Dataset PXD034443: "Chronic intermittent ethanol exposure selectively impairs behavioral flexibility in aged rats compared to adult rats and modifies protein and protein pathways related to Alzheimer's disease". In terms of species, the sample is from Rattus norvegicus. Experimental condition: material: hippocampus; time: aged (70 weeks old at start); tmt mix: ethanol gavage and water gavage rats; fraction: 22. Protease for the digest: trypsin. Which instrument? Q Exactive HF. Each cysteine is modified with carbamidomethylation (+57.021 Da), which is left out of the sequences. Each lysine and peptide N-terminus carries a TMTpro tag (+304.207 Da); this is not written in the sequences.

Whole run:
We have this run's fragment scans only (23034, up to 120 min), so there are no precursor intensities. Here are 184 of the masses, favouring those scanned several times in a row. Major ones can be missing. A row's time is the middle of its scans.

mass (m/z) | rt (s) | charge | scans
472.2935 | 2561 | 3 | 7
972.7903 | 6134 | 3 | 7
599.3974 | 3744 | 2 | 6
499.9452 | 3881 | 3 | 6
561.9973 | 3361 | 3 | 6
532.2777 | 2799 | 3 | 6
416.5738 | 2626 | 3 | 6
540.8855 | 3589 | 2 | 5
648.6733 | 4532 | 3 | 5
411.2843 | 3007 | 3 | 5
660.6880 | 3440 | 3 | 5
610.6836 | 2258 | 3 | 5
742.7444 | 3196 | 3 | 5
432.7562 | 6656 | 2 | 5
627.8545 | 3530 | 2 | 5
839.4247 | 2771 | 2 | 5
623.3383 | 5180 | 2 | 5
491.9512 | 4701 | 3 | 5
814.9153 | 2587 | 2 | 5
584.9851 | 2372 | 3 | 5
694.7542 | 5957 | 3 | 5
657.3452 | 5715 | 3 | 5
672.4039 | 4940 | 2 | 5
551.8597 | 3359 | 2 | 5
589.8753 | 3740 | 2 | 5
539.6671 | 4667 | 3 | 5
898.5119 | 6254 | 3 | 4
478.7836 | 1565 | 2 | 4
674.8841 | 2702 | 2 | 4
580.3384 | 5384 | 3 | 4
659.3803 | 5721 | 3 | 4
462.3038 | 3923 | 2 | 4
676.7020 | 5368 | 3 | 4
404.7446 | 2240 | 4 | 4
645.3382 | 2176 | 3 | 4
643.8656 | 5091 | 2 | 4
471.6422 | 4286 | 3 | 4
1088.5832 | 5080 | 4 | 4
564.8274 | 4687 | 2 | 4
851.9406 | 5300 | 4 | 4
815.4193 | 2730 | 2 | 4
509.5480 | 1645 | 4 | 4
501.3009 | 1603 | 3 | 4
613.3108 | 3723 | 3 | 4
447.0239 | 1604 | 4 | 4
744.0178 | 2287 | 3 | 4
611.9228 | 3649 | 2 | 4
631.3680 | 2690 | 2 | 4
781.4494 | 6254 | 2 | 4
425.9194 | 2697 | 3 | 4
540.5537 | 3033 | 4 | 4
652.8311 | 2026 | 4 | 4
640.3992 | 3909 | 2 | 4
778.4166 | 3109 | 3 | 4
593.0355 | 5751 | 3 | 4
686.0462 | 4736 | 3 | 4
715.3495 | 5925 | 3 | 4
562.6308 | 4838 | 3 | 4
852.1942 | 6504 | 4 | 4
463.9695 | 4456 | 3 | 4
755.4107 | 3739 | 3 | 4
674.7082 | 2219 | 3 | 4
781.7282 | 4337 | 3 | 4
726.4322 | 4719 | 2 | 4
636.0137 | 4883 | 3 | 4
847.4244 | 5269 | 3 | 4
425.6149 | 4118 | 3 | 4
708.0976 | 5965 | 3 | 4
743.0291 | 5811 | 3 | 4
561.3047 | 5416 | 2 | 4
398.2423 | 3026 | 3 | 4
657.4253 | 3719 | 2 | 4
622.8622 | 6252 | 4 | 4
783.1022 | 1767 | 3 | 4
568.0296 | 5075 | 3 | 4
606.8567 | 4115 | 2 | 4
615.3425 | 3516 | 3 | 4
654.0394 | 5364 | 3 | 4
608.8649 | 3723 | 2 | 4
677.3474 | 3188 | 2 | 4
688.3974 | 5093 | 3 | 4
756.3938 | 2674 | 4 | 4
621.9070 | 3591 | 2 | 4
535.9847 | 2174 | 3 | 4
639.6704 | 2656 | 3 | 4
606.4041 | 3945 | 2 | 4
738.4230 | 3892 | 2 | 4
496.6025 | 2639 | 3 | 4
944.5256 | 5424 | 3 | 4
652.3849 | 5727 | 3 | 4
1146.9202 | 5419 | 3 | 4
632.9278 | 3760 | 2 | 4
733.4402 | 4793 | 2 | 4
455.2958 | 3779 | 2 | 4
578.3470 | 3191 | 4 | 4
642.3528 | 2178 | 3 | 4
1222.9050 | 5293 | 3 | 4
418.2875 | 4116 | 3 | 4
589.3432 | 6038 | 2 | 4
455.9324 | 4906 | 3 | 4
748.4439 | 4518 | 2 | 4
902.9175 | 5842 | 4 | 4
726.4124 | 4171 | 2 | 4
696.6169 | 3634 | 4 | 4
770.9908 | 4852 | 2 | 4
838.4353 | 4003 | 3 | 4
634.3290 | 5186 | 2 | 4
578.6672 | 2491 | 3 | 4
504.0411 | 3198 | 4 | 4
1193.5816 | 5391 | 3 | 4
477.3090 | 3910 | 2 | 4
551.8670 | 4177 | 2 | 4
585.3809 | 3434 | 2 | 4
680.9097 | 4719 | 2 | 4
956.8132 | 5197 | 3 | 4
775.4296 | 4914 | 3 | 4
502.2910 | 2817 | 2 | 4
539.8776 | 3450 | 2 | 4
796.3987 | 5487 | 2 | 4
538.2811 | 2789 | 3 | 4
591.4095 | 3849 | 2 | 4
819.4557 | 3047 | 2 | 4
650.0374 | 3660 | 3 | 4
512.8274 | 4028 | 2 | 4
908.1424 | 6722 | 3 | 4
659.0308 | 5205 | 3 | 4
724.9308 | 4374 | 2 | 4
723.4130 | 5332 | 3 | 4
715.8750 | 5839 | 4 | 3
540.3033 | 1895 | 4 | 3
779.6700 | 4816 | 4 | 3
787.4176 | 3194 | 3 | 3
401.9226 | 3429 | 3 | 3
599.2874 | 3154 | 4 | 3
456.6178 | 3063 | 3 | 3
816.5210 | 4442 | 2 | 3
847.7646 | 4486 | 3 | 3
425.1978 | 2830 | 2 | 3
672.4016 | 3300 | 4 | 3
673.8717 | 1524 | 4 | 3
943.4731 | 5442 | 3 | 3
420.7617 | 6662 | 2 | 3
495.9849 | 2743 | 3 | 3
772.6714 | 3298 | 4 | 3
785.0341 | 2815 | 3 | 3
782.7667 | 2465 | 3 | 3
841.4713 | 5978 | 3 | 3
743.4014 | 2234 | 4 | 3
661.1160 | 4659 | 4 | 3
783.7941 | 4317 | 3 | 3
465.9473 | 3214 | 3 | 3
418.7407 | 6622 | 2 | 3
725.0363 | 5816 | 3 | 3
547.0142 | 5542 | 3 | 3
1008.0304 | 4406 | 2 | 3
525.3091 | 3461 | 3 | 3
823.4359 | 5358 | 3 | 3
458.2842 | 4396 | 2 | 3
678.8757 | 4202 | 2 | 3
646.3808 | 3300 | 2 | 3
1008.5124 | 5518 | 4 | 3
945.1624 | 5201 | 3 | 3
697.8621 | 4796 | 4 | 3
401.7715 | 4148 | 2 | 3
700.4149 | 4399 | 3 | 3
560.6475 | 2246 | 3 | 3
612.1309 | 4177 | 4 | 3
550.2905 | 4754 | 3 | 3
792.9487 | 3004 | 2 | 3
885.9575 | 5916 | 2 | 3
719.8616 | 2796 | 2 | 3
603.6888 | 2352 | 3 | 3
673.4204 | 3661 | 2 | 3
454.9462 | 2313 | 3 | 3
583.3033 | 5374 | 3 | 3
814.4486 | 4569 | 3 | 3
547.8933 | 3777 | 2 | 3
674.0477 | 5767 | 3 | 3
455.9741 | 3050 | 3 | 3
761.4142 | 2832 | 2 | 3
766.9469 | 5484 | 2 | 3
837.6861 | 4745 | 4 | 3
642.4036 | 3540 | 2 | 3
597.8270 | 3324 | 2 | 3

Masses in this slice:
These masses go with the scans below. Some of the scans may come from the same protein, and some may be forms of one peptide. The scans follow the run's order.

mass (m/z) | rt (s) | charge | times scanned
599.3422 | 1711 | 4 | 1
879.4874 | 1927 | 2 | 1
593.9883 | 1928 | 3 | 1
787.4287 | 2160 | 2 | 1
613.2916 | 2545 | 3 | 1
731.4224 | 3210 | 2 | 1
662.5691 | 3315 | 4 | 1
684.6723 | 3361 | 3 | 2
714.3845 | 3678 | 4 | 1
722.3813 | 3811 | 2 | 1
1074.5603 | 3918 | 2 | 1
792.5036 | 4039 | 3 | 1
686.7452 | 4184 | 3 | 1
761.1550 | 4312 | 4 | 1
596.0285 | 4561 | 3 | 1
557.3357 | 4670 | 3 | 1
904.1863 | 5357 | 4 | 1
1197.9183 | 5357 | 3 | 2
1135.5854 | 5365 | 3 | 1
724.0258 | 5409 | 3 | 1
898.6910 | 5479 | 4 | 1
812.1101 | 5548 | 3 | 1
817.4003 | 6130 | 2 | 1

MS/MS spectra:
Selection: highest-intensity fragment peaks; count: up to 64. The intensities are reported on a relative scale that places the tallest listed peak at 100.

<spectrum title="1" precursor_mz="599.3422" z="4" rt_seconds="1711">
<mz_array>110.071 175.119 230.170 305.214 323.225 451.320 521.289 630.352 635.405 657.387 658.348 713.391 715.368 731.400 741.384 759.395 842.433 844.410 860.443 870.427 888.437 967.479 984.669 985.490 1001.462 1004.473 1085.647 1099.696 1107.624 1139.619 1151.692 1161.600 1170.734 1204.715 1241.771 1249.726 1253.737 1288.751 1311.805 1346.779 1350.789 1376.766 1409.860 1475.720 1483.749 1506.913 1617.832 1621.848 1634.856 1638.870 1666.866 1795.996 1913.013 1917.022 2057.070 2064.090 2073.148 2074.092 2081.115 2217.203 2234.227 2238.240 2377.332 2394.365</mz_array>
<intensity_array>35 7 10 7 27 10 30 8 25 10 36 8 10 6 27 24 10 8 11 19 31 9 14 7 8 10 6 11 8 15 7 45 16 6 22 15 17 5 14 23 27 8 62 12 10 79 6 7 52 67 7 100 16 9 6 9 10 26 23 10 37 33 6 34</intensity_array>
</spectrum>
Peak identities: {"immonium H": 110.071, "cleaved tag": 305.214, "y1": 451.320, "b2": 521.289, "a3": 630.352, "b3": 658.348, "a4": 731.400, "b4-H2O": 741.384, "b4": 759.395, "a5": 860.443, "b5-H2O": 870.427, "b5": 888.437, "b6-H2O": 967.479, "y3": 984.669, "b6": 985.490, "y4": 1099.696, "y5": 1170.734, "y6": 1241.771, "y8": 1409.860, "y9": 1506.913}
Proposed peptide: SEHTEPPAAADTKK, 99%

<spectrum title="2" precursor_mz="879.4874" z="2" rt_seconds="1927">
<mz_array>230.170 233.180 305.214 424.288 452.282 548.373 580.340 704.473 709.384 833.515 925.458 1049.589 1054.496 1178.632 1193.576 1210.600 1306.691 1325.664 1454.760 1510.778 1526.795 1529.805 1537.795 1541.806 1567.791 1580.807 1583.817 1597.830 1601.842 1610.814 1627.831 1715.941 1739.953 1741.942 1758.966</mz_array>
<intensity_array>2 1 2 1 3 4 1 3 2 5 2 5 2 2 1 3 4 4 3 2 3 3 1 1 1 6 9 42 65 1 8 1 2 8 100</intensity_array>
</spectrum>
Peak identities: {"cleaved tag": 305.214, "a1": 424.288, "b1": 452.282, "y2": 548.373, "b2": 580.340, "y3": 704.473, "b3": 709.384, "y4": 833.515, "b5": 925.458, "y6": 1049.589, "b6": 1054.496, "y7": 1178.632, "b7-NH3": 1193.576, "b7": 1210.600, "y8": 1306.691}
Proposed peptide: FQESEERPK, 90%

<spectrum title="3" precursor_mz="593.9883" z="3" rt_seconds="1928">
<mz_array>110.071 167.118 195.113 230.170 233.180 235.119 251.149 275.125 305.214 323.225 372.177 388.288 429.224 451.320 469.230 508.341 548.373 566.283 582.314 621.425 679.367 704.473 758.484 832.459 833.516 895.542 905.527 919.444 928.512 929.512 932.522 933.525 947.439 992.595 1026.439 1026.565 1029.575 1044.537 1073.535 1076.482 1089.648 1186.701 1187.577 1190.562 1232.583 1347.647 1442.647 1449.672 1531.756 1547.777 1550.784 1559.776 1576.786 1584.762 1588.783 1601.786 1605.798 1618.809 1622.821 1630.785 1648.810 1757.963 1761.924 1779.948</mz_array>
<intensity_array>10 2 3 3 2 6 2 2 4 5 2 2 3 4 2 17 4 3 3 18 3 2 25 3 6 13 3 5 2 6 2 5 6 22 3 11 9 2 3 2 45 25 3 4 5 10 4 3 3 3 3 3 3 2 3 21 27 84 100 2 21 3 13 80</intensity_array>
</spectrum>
Peak identities: {"cleaved tag": 305.214, "y1": 451.320, "y2": 548.373, "y3": 704.473, "y4": 833.516, "a5": 919.444, "b5": 947.439, "b6": 1076.482, "b7": 1232.583, "p": 1779.948}
Proposed peptide: PEDWDERPK, 55%

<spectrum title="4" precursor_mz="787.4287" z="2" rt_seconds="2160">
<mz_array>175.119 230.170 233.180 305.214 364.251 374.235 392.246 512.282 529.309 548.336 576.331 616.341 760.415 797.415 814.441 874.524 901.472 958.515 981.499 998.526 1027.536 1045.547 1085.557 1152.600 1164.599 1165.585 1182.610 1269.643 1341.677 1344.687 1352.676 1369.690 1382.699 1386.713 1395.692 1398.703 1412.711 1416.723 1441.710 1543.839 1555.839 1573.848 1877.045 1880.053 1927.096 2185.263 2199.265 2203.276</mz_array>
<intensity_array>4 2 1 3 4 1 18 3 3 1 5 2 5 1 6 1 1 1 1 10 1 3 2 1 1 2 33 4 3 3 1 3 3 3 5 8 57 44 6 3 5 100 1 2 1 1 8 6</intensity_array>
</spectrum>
Peak identities: {"y1": 175.119, "cleaved tag": 305.214, "a1": 364.251, "b1": 392.246, "y5-NH3": 512.282, "y5": 529.309, "a3": 548.336, "b3": 576.331, "y6": 616.341, "b5": 760.415, "y8-NH3": 797.415, "y8": 814.441, "y9": 901.472, "b7": 958.515, "y10-NH3": 981.499, "y10": 998.526, "b8-H2O": 1027.536, "b8": 1045.547, "y11": 1085.557, "y12-H2O": 1164.599, "y12-NH3": 1165.585, "y12": 1182.610, "p": 1573.848}
Proposed peptide: SPSPSPTSPGSLR, 99%

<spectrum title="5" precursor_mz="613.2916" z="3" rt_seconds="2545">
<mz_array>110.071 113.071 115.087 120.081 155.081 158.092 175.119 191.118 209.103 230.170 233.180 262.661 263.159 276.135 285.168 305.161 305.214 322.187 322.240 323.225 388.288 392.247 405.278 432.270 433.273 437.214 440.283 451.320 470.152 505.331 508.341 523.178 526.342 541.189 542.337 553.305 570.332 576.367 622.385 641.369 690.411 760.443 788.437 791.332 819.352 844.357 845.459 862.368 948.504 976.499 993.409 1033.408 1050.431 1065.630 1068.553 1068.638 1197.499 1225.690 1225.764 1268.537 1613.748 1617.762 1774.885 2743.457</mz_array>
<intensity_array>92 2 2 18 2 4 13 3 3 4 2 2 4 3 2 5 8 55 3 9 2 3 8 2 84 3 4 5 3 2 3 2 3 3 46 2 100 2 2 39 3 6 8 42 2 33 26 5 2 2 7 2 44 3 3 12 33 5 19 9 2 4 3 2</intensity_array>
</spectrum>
Peak identities: {"immonium H": 110.071, "immonium F": 120.081, "y1-NH3": 158.092, "y1": 175.119, "internal HA": 209.103, "internal AFG": 276.135, "y2-NH3": 305.161, "cleaved tag": 305.214, "y2": 322.187, "a1": 405.278, "b1": 433.273, "y3": 437.214, "internal E(-h2o)NED": 470.152, "a2": 542.337, "b2-NH3": 553.305, "b2": 570.332, "b3": 641.369, "a4": 760.443, "b4": 788.437, "y6": 791.332, "y7-H2O": 844.357, "b5": 845.459, "y7": 862.368, "a6": 948.504, "b6": 976.499, "y8": 993.409, "y9-NH3": 1033.408, "y9": 1050.431, "y10": 1197.499, "y11": 1268.537}
Proposed peptide: QHAFGMAE(-h2o)NEDFR, 45%; alternatively QHAFGMAENE(-h2o)DFR, 45%
The doubt is over which residue is modified.

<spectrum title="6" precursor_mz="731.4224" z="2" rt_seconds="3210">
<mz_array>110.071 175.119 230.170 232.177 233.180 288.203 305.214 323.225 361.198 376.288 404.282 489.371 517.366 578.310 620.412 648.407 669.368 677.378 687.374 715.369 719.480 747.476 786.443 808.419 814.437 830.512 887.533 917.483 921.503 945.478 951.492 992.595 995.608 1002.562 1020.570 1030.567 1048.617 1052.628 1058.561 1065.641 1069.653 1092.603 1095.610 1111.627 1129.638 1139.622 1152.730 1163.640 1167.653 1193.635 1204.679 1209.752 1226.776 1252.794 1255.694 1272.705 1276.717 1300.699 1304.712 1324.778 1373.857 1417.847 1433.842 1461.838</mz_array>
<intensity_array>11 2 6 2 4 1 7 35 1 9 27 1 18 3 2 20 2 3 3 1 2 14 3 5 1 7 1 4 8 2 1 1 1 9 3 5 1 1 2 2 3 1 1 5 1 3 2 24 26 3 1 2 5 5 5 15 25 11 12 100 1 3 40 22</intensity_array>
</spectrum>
Peak identities: no assignments
Proposed peptide: none found

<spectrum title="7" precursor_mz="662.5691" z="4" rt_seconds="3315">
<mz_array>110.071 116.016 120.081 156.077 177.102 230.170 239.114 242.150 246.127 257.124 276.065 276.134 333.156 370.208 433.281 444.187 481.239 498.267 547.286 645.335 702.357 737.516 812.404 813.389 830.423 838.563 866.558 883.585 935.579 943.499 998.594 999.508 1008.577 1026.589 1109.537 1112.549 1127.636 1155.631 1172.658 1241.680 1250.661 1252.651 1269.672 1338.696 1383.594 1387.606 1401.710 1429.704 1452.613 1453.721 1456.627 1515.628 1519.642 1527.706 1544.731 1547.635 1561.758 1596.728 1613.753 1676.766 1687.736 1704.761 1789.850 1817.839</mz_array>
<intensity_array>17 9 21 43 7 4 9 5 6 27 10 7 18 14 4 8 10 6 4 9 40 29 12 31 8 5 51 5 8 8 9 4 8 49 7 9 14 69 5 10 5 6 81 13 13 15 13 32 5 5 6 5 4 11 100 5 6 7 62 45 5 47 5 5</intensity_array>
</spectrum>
Peak identities: {"immonium H": 110.071, "immonium F": 120.081, "y1": 156.077, "y2-H2O": 239.114, "internal LQ": 242.150, "y2": 257.124, "internal CD": 276.065, "internal FQ": 276.134, "internal QGF": 333.156, "y3": 370.208, "y4-NH3": 481.239, "y4": 498.267, "y5": 645.335, "y6": 702.357, "b1": 737.516, "y7-H2O": 812.404, "y7-NH3": 813.389, "y7": 830.423, "a2": 838.563, "b2": 866.558, "y8": 943.499, "a3": 998.594, "b3-H2O": 1008.577, "b3": 1026.589, "a4": 1127.636, "b4": 1155.631, "a5": 1241.680, "b5-NH3": 1252.651, "b5": 1269.672, "a6": 1401.710, "b6": 1429.704, "b7-NH3": 1527.706, "b7": 1544.731, "a8": 1676.766, "b8-NH3": 1687.736, "b8": 1704.761, "a9": 1789.850, "b9": 1817.839}
Proposed peptide: KECENCDCLQGFQLTH, 99%

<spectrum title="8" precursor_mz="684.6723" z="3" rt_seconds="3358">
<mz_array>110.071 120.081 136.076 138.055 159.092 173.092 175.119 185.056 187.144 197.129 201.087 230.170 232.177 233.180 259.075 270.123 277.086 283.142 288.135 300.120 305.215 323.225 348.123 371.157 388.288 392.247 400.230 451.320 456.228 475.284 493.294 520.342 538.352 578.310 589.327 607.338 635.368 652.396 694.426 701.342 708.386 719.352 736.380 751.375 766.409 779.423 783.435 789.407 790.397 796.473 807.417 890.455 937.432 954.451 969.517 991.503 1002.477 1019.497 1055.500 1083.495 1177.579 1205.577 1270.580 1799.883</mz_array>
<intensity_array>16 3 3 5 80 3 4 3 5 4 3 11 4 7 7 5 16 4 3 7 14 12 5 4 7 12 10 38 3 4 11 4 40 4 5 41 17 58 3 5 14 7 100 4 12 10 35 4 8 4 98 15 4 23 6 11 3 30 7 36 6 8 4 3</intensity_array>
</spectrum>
Peak identities: {"immonium W": 159.092, "internal EA-CO": 173.092, "internal EA": 201.087, "internal M(ox)E-H2O": 259.075, "internal M(ox)E": 277.086, "cleaved tag": 305.215, "internal EAM(ox)": 348.123, "b1": 392.247, "y1": 451.320, "b2-H2O": 475.284, "b2": 493.294, "y2-H2O": 520.342, "y2": 538.352, "b3-H2O": 589.327, "b3": 607.338, "y3-NH3": 635.368, "y3": 652.396, "a4": 708.386, "b4-NH3": 719.352, "b4": 736.380, "y4-NH3": 766.409, "a5": 779.423, "y4": 783.435, "b5-H2O": 789.407, "b5-NH3": 790.397, "b5": 807.417, "b6-CH4SO": 890.455, "b6-NH3": 937.432, "b6": 954.451, "y5": 969.517, "b7-CH4SO": 1019.497, "a7": 1055.500, "b7": 1083.495, "b8-CH4SO": 1205.577}
Proposed peptide: STNEAM(ox)EWMNSK, 99%

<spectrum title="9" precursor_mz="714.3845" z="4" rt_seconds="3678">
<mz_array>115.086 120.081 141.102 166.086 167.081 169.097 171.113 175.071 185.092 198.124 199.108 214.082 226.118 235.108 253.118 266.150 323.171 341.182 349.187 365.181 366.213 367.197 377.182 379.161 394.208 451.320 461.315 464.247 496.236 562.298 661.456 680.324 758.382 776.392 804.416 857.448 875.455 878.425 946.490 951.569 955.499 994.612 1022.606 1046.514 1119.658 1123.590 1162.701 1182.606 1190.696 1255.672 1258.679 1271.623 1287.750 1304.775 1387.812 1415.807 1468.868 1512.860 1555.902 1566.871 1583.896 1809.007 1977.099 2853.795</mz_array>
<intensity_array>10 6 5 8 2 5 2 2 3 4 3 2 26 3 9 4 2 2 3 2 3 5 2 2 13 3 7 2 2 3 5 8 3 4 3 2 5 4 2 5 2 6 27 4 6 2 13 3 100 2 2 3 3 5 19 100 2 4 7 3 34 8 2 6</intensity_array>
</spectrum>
Peak identities: {"immonium F": 120.081, "internal PA-CO": 141.102, "y1": 166.086, "internal PS-H2O": 167.081, "internal PA": 169.097, "internal PT-CO": 171.113, "internal SS": 175.071, "internal PS": 185.092, "internal PQ-CO": 198.124, "internal PT": 199.108, "internal PQ": 226.118, "y2-H2O": 235.108, "y2": 253.118, "internal PPA": 266.150, "internal PQP": 323.171, "internal PSVG": 341.182, "internal PAPT": 367.197, "y4-H2O": 379.161, "internal PPAQ": 394.208, "b1": 461.315, "internal PAPTP": 464.247, "y5": 496.236, "internal PPPAQA": 562.298, "y7": 680.324, "y9": 878.425, "b6": 951.569, "a7": 994.612, "b7": 1022.606, "y11": 1046.514, "b8": 1119.658, "a9": 1162.701, "b9": 1190.696, "y13": 1271.623, "b10": 1287.750, "a11": 1387.812, "b11": 1415.807, "b12": 1512.860, "a13": 1555.902, "b13-NH3": 1566.871, "b13": 1583.896, "b15": 1809.007, "b17": 1977.099}
Proposed peptide: RPPPAQAPAPQPAPQPAPTPSVGSSF, 99%

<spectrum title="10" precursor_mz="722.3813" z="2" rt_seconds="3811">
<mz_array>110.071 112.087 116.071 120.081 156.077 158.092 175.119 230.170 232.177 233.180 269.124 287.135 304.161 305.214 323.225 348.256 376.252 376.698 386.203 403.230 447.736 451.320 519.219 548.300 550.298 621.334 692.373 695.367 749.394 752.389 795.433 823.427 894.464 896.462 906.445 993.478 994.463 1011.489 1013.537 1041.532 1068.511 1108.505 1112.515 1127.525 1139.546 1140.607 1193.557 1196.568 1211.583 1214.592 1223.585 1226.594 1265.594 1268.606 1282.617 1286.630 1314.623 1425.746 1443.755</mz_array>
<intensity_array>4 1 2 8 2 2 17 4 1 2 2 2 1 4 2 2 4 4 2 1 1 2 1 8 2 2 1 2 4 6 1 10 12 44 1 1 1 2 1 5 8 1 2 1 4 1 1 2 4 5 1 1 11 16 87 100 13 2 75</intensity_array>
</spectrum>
Peak identities: {"immonium R-NH3": 112.087, "immonium F": 120.081, "y1-NH3": 158.092, "y1": 175.119, "y2-NH3": 287.135, "y2": 304.161, "cleaved tag": 305.214, "a1": 348.256, "b1": 376.252, "y3-NH3": 386.203, "y3": 403.230, "b3": 548.300, "y4": 550.298, "y5": 621.334, "y6": 692.373, "b4": 695.367, "y7": 749.394, "b5": 752.389, "a6": 795.433, "b6": 823.427, "b7": 894.464, "y8": 896.462, "y9-H2O": 993.478, "y9-NH3": 994.463, "y9": 1011.489, "a8": 1013.537, "b8": 1041.532, "y10": 1068.511, "b9": 1140.607, "p": 1443.755}
Proposed peptide: AGDFGAAFVER, 99%

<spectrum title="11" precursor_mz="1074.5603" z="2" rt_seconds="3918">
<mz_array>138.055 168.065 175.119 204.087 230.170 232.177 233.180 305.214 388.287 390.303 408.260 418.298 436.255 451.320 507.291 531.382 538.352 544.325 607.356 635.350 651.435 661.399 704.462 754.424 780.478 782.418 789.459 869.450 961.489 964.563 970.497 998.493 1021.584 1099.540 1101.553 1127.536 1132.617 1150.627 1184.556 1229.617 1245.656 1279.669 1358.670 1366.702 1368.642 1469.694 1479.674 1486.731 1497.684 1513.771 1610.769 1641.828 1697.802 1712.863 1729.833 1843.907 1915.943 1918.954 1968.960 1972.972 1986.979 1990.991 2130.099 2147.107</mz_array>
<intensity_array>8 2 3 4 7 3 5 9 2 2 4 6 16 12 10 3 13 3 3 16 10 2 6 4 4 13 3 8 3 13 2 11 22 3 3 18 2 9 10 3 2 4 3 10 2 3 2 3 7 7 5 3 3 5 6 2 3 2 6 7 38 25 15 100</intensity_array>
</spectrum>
Peak identities: {"cleaved tag": 305.214, "a1": 408.260, "b1": 436.255, "y1": 451.320, "b2": 507.291, "y2": 538.352, "a3": 607.356, "b3": 635.350, "y3": 651.435, "a4": 754.424, "y4": 780.478, "b4": 782.418, "b5": 869.450, "y6": 964.563, "a6": 970.497, "b6": 998.493, "y7": 1021.584, "a7": 1099.540, "b7": 1127.536, "y8-H2O": 1132.617, "y8": 1150.627, "b8": 1184.556, "y9": 1279.669, "y10": 1366.702, "b10": 1368.642, "a11": 1469.694, "b11-H2O": 1479.674, "b11": 1497.684, "y11": 1513.771, "b12": 1610.769, "y12": 1641.828, "b13": 1697.802, "y13": 1712.863}
Proposed peptide: MAQFSEEGPSELSK, 99%

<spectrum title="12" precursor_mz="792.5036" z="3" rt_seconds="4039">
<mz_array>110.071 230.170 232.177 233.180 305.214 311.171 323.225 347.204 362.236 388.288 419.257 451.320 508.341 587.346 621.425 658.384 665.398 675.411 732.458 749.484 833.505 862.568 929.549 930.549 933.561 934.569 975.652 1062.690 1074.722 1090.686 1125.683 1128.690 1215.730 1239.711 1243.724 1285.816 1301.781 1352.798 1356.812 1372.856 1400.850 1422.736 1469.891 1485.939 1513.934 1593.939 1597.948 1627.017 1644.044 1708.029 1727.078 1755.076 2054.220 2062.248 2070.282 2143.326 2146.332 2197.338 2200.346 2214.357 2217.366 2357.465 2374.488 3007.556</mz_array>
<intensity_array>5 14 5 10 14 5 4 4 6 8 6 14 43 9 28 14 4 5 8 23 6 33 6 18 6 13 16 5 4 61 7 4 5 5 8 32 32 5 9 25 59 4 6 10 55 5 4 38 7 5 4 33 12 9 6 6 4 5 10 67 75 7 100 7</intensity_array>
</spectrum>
Peak identities: {"cleaved tag": 305.214, "internal PNV": 311.171, "b1": 362.236, "b2": 419.257, "y1": 451.320, "y2": 508.341, "b4": 587.346, "y3": 621.425, "b5": 658.384, "internal PNVILQ": 665.398, "y4-NH3": 732.458, "y4": 749.484, "y5": 862.568, "y6": 975.652, "a6": 1062.690, "y7": 1074.722, "b6": 1090.686, "y9": 1285.816, "b8": 1301.781, "a9": 1372.856, "b9": 1400.850, "a10": 1485.939, "b10": 1513.934, "b11": 1627.017, "a12": 1727.078, "b12": 1755.076}
Proposed peptide: GGPAAKPNVILQIGK, 99%

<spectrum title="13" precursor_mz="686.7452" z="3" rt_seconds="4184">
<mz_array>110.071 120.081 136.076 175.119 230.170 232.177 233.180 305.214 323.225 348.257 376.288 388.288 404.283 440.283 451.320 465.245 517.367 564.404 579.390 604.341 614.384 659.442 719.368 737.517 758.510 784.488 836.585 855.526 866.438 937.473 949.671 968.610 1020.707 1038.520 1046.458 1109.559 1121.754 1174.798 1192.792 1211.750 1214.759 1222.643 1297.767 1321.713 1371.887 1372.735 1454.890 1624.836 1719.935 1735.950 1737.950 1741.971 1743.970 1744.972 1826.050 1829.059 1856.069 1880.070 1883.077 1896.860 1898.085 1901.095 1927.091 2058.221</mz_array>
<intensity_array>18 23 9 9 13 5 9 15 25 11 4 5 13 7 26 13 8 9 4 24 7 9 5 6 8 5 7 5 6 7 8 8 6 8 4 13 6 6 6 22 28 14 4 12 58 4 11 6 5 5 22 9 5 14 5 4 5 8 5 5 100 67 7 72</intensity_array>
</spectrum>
Peak identities: {"immonium F": 120.081, "y1": 175.119, "cleaved tag": 305.214, "y6": 604.341, "y7": 719.368, "b1": 737.517, "b2": 836.585, "y8": 866.438, "y9": 937.473, "b3": 949.671, "b4": 1020.707, "y10": 1038.520, "y11": 1109.559, "b5": 1121.754, "b6": 1192.792, "y12": 1222.643, "y13": 1321.713, "b8": 1454.890, "p": 2058.221}
Proposed peptide: KVLATAFDTTLGGR, 99%

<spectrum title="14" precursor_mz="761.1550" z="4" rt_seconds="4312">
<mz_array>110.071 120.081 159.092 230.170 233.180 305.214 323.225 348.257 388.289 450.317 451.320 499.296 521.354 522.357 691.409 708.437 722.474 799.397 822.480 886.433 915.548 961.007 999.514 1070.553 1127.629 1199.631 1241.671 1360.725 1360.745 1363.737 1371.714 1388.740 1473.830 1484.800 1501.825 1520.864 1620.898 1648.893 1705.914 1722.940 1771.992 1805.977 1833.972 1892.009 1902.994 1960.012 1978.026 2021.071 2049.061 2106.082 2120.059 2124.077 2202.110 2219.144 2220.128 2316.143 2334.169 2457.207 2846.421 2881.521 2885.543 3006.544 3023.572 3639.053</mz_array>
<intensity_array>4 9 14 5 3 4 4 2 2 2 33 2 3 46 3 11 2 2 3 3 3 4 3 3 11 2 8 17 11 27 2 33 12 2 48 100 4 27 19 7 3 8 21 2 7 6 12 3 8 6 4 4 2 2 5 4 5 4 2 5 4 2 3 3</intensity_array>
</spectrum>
Peak identities: {"immonium H": 110.071, "immonium F": 120.081, "immonium W": 159.092, "cleaved tag": 305.214, "y1": 451.320, "b2": 499.296, "y2": 522.357, "y3-NH3": 691.409, "y3": 708.437, "y4": 822.480, "b5": 915.548, "b14++": 961.007, "b7": 1127.629, "b8": 1241.671, "a9": 1360.745, "b9-NH3": 1371.714, "b9": 1388.740, "a10": 1473.830, "b10-NH3": 1484.800, "b10": 1501.825, "a11": 1620.898, "b11": 1648.893, "b12": 1705.914, "a13": 1805.977, "b13": 1833.972, "b14-H2O": 1902.994, "b15-H2O": 1960.012, "b15": 1978.026, "a16": 2021.071, "b16": 2049.061, "b17": 2106.082, "b18-H2O": 2202.110, "b18": 2220.128, "b19-H2O": 2316.143, "b19": 2334.169}
Proposed peptide: GHLFRPDNFIFGQSGAGNNWAK, 99%

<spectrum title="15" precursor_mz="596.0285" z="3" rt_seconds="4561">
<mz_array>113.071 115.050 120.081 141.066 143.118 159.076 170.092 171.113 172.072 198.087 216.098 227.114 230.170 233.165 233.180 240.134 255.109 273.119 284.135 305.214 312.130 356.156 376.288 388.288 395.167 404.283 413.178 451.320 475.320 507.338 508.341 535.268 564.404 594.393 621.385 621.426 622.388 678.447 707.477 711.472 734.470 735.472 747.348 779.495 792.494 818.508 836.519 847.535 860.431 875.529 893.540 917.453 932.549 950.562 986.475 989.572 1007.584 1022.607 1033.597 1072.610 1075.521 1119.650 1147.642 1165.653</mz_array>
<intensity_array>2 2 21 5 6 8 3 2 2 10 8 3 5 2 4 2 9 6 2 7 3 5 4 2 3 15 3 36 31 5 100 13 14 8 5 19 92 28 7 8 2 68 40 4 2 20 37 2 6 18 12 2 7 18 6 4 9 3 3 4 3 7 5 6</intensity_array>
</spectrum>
Peak identities: {"internal GG": 115.050, "immonium F": 120.081, "internal TG-H2O": 141.066, "internal GL-CO": 143.118, "internal TG": 159.076, "internal GL": 171.113, "internal GGG": 172.072, "internal TGG-H2O": 198.087, "internal TGG": 216.098, "internal TGGG": 273.119, "cleaved tag": 305.214, "a1": 376.288, "b1": 404.283, "y1": 451.320, "b2": 475.320, "y2": 508.341, "a3": 594.393, "y3": 621.426, "b3": 622.388, "y4": 678.447, "a4": 707.477, "b4": 735.472, "y5": 779.495, "b5-H2O": 818.508, "b5": 836.519, "b6-H2O": 875.529, "b6": 893.540, "b7-H2O": 932.549, "b7": 950.562, "b8-H2O": 989.572, "b8": 1007.584, "y9-H2O": 1033.597, "b10-H2O": 1147.642, "b10": 1165.653}
Proposed peptide: VAFITGGGTGLGK, 99%

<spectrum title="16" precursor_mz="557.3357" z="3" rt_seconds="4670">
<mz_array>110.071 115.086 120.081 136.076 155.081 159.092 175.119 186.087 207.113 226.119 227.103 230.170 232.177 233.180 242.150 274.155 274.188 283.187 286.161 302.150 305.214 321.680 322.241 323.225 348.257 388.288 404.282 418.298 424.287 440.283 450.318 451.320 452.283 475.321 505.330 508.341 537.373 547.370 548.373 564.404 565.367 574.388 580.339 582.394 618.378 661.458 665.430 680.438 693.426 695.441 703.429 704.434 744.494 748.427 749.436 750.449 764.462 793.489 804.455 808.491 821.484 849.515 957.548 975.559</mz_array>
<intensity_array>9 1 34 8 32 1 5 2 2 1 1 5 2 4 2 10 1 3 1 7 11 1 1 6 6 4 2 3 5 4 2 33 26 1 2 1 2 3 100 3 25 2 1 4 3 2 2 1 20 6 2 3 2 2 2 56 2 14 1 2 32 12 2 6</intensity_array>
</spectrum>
Peak identities: {"immonium F": 120.081, "internal PG": 155.081, "internal QG": 186.087, "internal GAP": 226.119, "internal LQ": 242.150, "internal PGF": 302.150, "cleaved tag": 305.214, "a1": 424.287, "y1": 451.320, "b1": 452.283, "a2": 537.373, "y2": 548.373, "b2": 565.367, "a3": 665.430, "b3": 693.426, "y3": 695.441, "b4": 750.449, "a5": 793.489, "b5-NH3": 804.455, "b5": 821.484, "y5": 849.515, "b7-H2O": 957.548, "b7": 975.559}
Proposed peptide: FLQGAPGFPK, 99%

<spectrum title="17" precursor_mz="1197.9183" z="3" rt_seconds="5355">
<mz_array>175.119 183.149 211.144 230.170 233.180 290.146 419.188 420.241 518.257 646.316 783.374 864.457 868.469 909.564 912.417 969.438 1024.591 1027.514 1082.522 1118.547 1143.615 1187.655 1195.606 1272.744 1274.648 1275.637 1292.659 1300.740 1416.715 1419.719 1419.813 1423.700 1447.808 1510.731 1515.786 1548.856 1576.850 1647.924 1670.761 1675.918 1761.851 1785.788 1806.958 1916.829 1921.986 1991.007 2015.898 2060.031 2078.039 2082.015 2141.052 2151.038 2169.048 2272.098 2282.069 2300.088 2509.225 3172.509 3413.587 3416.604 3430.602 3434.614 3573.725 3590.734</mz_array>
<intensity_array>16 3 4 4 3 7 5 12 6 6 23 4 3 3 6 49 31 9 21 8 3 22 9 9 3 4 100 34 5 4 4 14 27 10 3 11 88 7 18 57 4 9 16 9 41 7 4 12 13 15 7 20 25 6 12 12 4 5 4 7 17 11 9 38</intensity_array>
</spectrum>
Peak identities: {"y1": 175.119, "internal PL-CO": 183.149, "internal PL": 211.144, "y2": 290.146, "y3": 419.188, "b1": 420.241, "y4": 518.257, "y5": 646.316, "y6": 783.374, "b3": 909.564, "y7": 912.417, "y8": 969.438, "b4": 1024.591, "y9": 1082.522, "b5": 1187.655, "y10": 1195.606, "a6": 1272.744, "y11-H2O": 1274.648, "y11-NH3": 1275.637, "y11": 1292.659, "b6": 1300.740, "a7": 1419.813, "y12": 1423.700, "b7": 1447.808, "y13": 1510.731, "a8": 1548.856, "b8": 1576.850, "a9": 1647.924, "y14": 1670.761, "b9": 1675.918, "y15": 1785.788, "b10": 1806.958, "y16": 1916.829, "b11": 1921.986, "y17": 2015.898, "b12": 2082.015, "a13": 2141.052, "b13-H2O": 2151.038, "b13": 2169.048, "a14": 2272.098, "b14-H2O": 2282.069, "b14": 2300.088, "y24": 3172.509}
Proposed peptide: DGKDYIFEVMDCSMPLIGEHQVEDR, 99%

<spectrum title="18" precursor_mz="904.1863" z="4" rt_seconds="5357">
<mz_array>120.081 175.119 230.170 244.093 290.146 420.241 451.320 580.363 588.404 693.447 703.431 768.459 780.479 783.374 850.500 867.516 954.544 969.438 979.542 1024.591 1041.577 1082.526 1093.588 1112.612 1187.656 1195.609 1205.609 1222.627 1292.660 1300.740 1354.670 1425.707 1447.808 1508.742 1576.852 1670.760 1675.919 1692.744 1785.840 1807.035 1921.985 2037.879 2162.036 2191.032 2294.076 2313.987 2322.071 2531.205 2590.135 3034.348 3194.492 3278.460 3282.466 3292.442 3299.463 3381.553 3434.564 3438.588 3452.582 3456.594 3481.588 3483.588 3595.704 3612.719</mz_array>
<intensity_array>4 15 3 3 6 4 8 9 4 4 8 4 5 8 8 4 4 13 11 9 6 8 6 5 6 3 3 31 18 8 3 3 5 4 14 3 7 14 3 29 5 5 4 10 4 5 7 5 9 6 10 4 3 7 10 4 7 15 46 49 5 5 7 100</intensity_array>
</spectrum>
Compared with scan 17, this peptide measures about 21.98 Da heavier. The peaks in common include scan 17's y1, y2, y6, y8, y9, y10, y11 and y14. Moved by the same mass: scan 17's b13 to 2191.032, b14 to 2322.071, y17 to 2037.879, y24 to 3194.492.
Peak identities: {"immonium F": 120.081, "y1": 175.119, "y2": 290.146, "b1": 420.241, "y6": 783.374, "y8": 969.438, "b4": 1024.591, "y9": 1082.526, "b5": 1187.656, "y10": 1195.609, "y11": 1292.660, "b6": 1300.740, "b7": 1447.808, "b8": 1576.852, "y14": 1670.760, "b9": 1675.919, "y17": 2037.879, "b13": 2191.032, "a14": 2294.076, "y19": 2313.987, "b14": 2322.071, "y21": 2590.135, "y24": 3194.492}
Proposed peptide: DGKDYIFEVMDCSMPLIGEHQVEDR, carrying a sodium ion in place of a proton (+21.982 Da) at an undetermined site, 90%

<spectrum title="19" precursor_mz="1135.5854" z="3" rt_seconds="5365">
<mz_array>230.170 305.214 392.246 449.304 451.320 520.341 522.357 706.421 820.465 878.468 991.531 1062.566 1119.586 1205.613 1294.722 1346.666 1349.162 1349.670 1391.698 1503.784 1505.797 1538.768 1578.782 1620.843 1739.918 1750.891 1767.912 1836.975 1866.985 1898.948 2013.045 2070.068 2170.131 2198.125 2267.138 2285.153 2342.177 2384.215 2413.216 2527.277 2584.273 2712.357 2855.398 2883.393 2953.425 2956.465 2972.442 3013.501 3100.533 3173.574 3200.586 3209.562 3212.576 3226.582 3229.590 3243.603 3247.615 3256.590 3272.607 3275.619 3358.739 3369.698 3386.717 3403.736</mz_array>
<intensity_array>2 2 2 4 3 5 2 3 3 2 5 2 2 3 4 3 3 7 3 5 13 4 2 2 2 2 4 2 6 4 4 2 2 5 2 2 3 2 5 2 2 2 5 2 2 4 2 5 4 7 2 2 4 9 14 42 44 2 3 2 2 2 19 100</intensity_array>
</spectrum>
Peak identities: no assignments
Proposed peptide: no peptide assigned

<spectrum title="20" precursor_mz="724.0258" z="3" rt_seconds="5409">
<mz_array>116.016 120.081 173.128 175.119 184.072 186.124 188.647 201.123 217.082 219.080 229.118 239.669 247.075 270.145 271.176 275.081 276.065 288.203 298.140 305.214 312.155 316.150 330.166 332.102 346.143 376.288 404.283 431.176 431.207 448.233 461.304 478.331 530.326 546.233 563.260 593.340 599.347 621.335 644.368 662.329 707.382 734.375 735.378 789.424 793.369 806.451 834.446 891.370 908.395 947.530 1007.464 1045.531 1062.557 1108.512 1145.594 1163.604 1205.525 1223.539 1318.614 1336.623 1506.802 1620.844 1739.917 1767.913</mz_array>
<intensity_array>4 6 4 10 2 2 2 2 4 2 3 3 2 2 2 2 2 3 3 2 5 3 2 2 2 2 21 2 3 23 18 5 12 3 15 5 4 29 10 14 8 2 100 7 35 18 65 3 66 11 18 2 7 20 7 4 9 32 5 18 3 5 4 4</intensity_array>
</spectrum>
Peak identities: {"internal TV-CO": 173.128, "y1": 175.119, "internal TV": 201.123, "internal DT": 217.082, "internal DM-CO": 219.080, "internal LD": 229.118, "internal DM": 247.075, "y2-NH3": 271.176, "internal CN": 275.081, "internal DC": 276.065, "y2": 288.203, "internal DTV-H2O": 298.140, "cleaved tag": 305.214, "internal LDT-H2O": 312.155, "internal DTV": 316.150, "internal LDT": 330.166, "internal GCN": 332.102, "internal VDM": 346.143, "a1": 376.288, "b1": 404.283, "internal DTVD": 431.176, "y3-NH3": 431.207, "y3": 448.233, "b2": 461.304, "y4-NH3": 546.233, "y4": 563.260, "a3": 593.340, "b3": 621.335, "y5": 662.329, "a4": 707.382, "b4": 735.378, "y6": 793.369, "a5": 806.451, "b5": 834.446, "y7-NH3": 891.370, "y7": 908.395, "b6": 947.530, "y8": 1007.464, "b7-NH3": 1045.531, "b7": 1062.557, "y9": 1108.512, "b8-H2O": 1145.594, "b8": 1163.604, "y10-H2O": 1205.525, "y10": 1223.539, "y11-H2O": 1318.614, "y11": 1336.623}
Proposed peptide: VGCNVLDTVDMVDCLR, 99%

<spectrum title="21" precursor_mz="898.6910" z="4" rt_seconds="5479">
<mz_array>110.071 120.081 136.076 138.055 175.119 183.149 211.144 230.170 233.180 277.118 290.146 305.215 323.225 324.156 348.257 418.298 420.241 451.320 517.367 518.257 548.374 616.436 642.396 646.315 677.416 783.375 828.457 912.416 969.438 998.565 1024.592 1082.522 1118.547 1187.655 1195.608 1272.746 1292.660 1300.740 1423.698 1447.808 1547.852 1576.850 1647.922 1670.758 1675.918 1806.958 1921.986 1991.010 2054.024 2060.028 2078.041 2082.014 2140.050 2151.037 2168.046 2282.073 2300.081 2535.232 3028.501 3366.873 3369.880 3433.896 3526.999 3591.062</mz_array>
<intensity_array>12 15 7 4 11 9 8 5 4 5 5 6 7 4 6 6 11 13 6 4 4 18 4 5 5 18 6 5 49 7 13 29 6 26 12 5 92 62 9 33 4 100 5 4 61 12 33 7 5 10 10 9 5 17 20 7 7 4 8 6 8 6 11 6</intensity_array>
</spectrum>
The same neutral mass as scan 17, at another charge, but 2 min later. The peaks in common include that scan's y6, y7, y8, y9, y10, y11, y12 and y14.
Peak identities: {"immonium H": 110.071, "immonium F": 120.081, "immonium Y": 136.076, "y1": 175.119, "internal PL-CO": 183.149, "internal PL": 211.144, "internal FE": 277.118, "y2": 290.146, "cleaved tag": 305.215, "b1": 420.241, "y4": 518.257, "y5": 646.315, "y6": 783.375, "y7": 912.416, "y8": 969.438, "b4": 1024.592, "y9": 1082.522, "b5": 1187.655, "y10": 1195.608, "a6": 1272.746, "y11": 1292.660, "b6": 1300.740, "y12": 1423.698, "b7": 1447.808, "b8": 1576.850, "a9": 1647.922, "y14": 1670.758, "b9": 1675.918, "b10": 1806.958, "b11": 1921.986, "a12": 2054.024, "b12": 2082.014, "b13-H2O": 2151.037, "b14-H2O": 2282.073, "b14": 2300.081}
Proposed peptide: DGKDYIFEVMDCSMPLIGEHQVEDR, 99%

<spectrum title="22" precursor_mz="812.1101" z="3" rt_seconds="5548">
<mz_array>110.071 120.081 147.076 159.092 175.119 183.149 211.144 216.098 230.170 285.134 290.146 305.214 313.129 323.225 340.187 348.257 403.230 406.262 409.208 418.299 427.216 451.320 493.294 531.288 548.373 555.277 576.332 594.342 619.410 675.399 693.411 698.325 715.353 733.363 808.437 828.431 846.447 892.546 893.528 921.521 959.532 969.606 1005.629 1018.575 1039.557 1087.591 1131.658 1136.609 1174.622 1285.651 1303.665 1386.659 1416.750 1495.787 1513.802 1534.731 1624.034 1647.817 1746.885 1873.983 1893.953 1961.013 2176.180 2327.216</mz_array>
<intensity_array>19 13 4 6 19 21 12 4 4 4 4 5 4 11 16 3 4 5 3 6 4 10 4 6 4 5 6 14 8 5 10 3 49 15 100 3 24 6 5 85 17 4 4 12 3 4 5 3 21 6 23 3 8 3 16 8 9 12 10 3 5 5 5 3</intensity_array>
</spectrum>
Peak identities: {"immonium W": 159.092, "y1": 175.119, "internal LP-CO": 183.149, "internal LP": 211.144, "internal SQ": 216.098, "y2": 290.146, "cleaved tag": 305.214, "internal PIE": 340.187, "y3": 403.230, "b1": 406.262, "internal PIES": 427.216, "b2": 493.294, "y4": 531.288, "internal PIESQ": 555.277, "b3-H2O": 576.332, "b3": 594.342, "b4-H2O": 675.399, "b4": 693.411, "y5-H2O": 715.353, "y5": 733.363, "b5": 808.437, "y6-H2O": 828.431, "y6": 846.447, "a6": 893.528, "b6": 921.521, "y7": 959.532, "b7": 1018.575, "y8": 1087.591, "b8": 1131.658, "y9": 1174.622, "y10-H2O": 1285.651, "y10": 1303.665, "y11": 1416.750, "y12-H2O": 1495.787, "y12": 1513.802}
Proposed peptide: TSTVDLPIESQLLW(ox)QLDR, 90%

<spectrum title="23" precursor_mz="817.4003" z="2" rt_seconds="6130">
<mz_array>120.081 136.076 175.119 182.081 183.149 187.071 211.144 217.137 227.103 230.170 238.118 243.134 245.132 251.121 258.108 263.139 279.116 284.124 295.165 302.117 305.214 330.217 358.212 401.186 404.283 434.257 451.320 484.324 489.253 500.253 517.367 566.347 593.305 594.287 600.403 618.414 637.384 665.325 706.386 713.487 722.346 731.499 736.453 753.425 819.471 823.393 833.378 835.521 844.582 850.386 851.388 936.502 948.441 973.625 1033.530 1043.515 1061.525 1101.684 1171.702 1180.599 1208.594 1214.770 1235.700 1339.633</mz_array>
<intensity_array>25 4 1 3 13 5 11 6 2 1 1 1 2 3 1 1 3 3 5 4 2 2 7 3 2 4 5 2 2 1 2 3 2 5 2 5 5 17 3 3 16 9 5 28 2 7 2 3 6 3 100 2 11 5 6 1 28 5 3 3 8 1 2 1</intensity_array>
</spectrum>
Peak identities: {"immonium F": 120.081, "immonium Y": 136.076, "y1": 182.081, "internal PL-CO": 183.149, "internal GE": 187.071, "internal PL": 211.144, "internal ML-CO": 217.137, "internal EP": 227.103, "internal ML": 245.132, "internal FM-CO": 251.121, "internal AGE": 258.108, "internal FM": 279.116, "internal GEP": 284.124, "y2": 295.165, "cleaved tag": 305.214, "internal PLF": 358.212, "b1": 434.257, "internal PLFM": 489.253, "b2": 594.287, "b3": 665.325, "b4": 722.346, "a5": 823.393, "b5-H2O": 833.378, "b5": 851.388, "b6": 948.441, "a7": 1033.530, "b7-H2O": 1043.515, "b7": 1061.525, "a8": 1180.599, "b8": 1208.594, "b9": 1339.633}
Proposed peptide: ECAGEPLFMLY, 99%

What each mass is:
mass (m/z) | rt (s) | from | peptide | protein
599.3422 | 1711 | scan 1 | SEHTEPPAAADTKK | Nherf1
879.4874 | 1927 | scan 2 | FQESEERPK | Hspa4
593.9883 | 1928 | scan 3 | PEDWDERPK (uncertain) | -
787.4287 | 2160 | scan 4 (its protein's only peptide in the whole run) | SPSPSPTSPGSLR | Dclk1 (rests on one peptide)
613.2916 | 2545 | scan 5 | QHAFGMAE(-h2o)NEDFR (site uncertain) | Syn2
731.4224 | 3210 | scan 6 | unlabelled | -
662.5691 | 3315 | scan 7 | KECENCDCLQGFQLTH | Tubb3
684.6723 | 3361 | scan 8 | STNEAM(ox)EWMNSK | Hspa4
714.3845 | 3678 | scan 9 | RPPPAQAPAPQPAPQPAPTPSVGSSF | Syn2
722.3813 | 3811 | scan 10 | AGDFGAAFVER | Oplah
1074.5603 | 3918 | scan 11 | MAQFSEEGPSELSK | Pitpnm2
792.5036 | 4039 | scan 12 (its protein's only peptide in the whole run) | GGPAAKPNVILQIGK | Arc (rests on one peptide)
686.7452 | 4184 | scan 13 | KVLATAFDTTLGGR | Hspa4
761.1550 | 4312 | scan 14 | GHLFRPDNFIFGQSGAGNNWAK | Tubb3
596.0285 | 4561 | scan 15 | VAFITGGGTGLGK | Decr1
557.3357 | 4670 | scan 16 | FLQGAPGFPK | Coa7
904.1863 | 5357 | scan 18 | DGKDYIFEVMDCSMPLIGEHQVEDR + a sodium ion in place of a proton (+21.982 Da) (site open) | Syn2
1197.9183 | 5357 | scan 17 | DGKDYIFEVMDCSMPLIGEHQVEDR | Syn2
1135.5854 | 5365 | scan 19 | unlabelled | -
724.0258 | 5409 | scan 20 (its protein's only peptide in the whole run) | VGCNVLDTVDMVDCLR | Nlgn3 (rests on one peptide)
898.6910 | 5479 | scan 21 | DGKDYIFEVMDCSMPLIGEHQVEDR | Syn2
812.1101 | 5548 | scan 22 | TSTVDLPIESQLLW(ox)QLDR | Hspa4
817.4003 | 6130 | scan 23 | ECAGEPLFMLY | Plxna1

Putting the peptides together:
- Scans 2, 8, 13 and 22: 4 peptides of Heat shock 70 kDa protein 4 (Hspa4, O88600). These scans cover residues 221-234, 574-591, 689-697 and 737-748 of its 840 residues.
- Scans 5, 9, 17, 18 and 21: 3 peptides of Synapsin-2 (Syn2, Q63537). These scans cover residues 59-84, 188-200 and 380-404 of its 586 residues.
- Scans 7 and 14: 2 peptides of Tubulin beta-3 chain (Tubb3, Q4QRB4). These scans cover residues 82-103 and 122-137 of its 450 residues.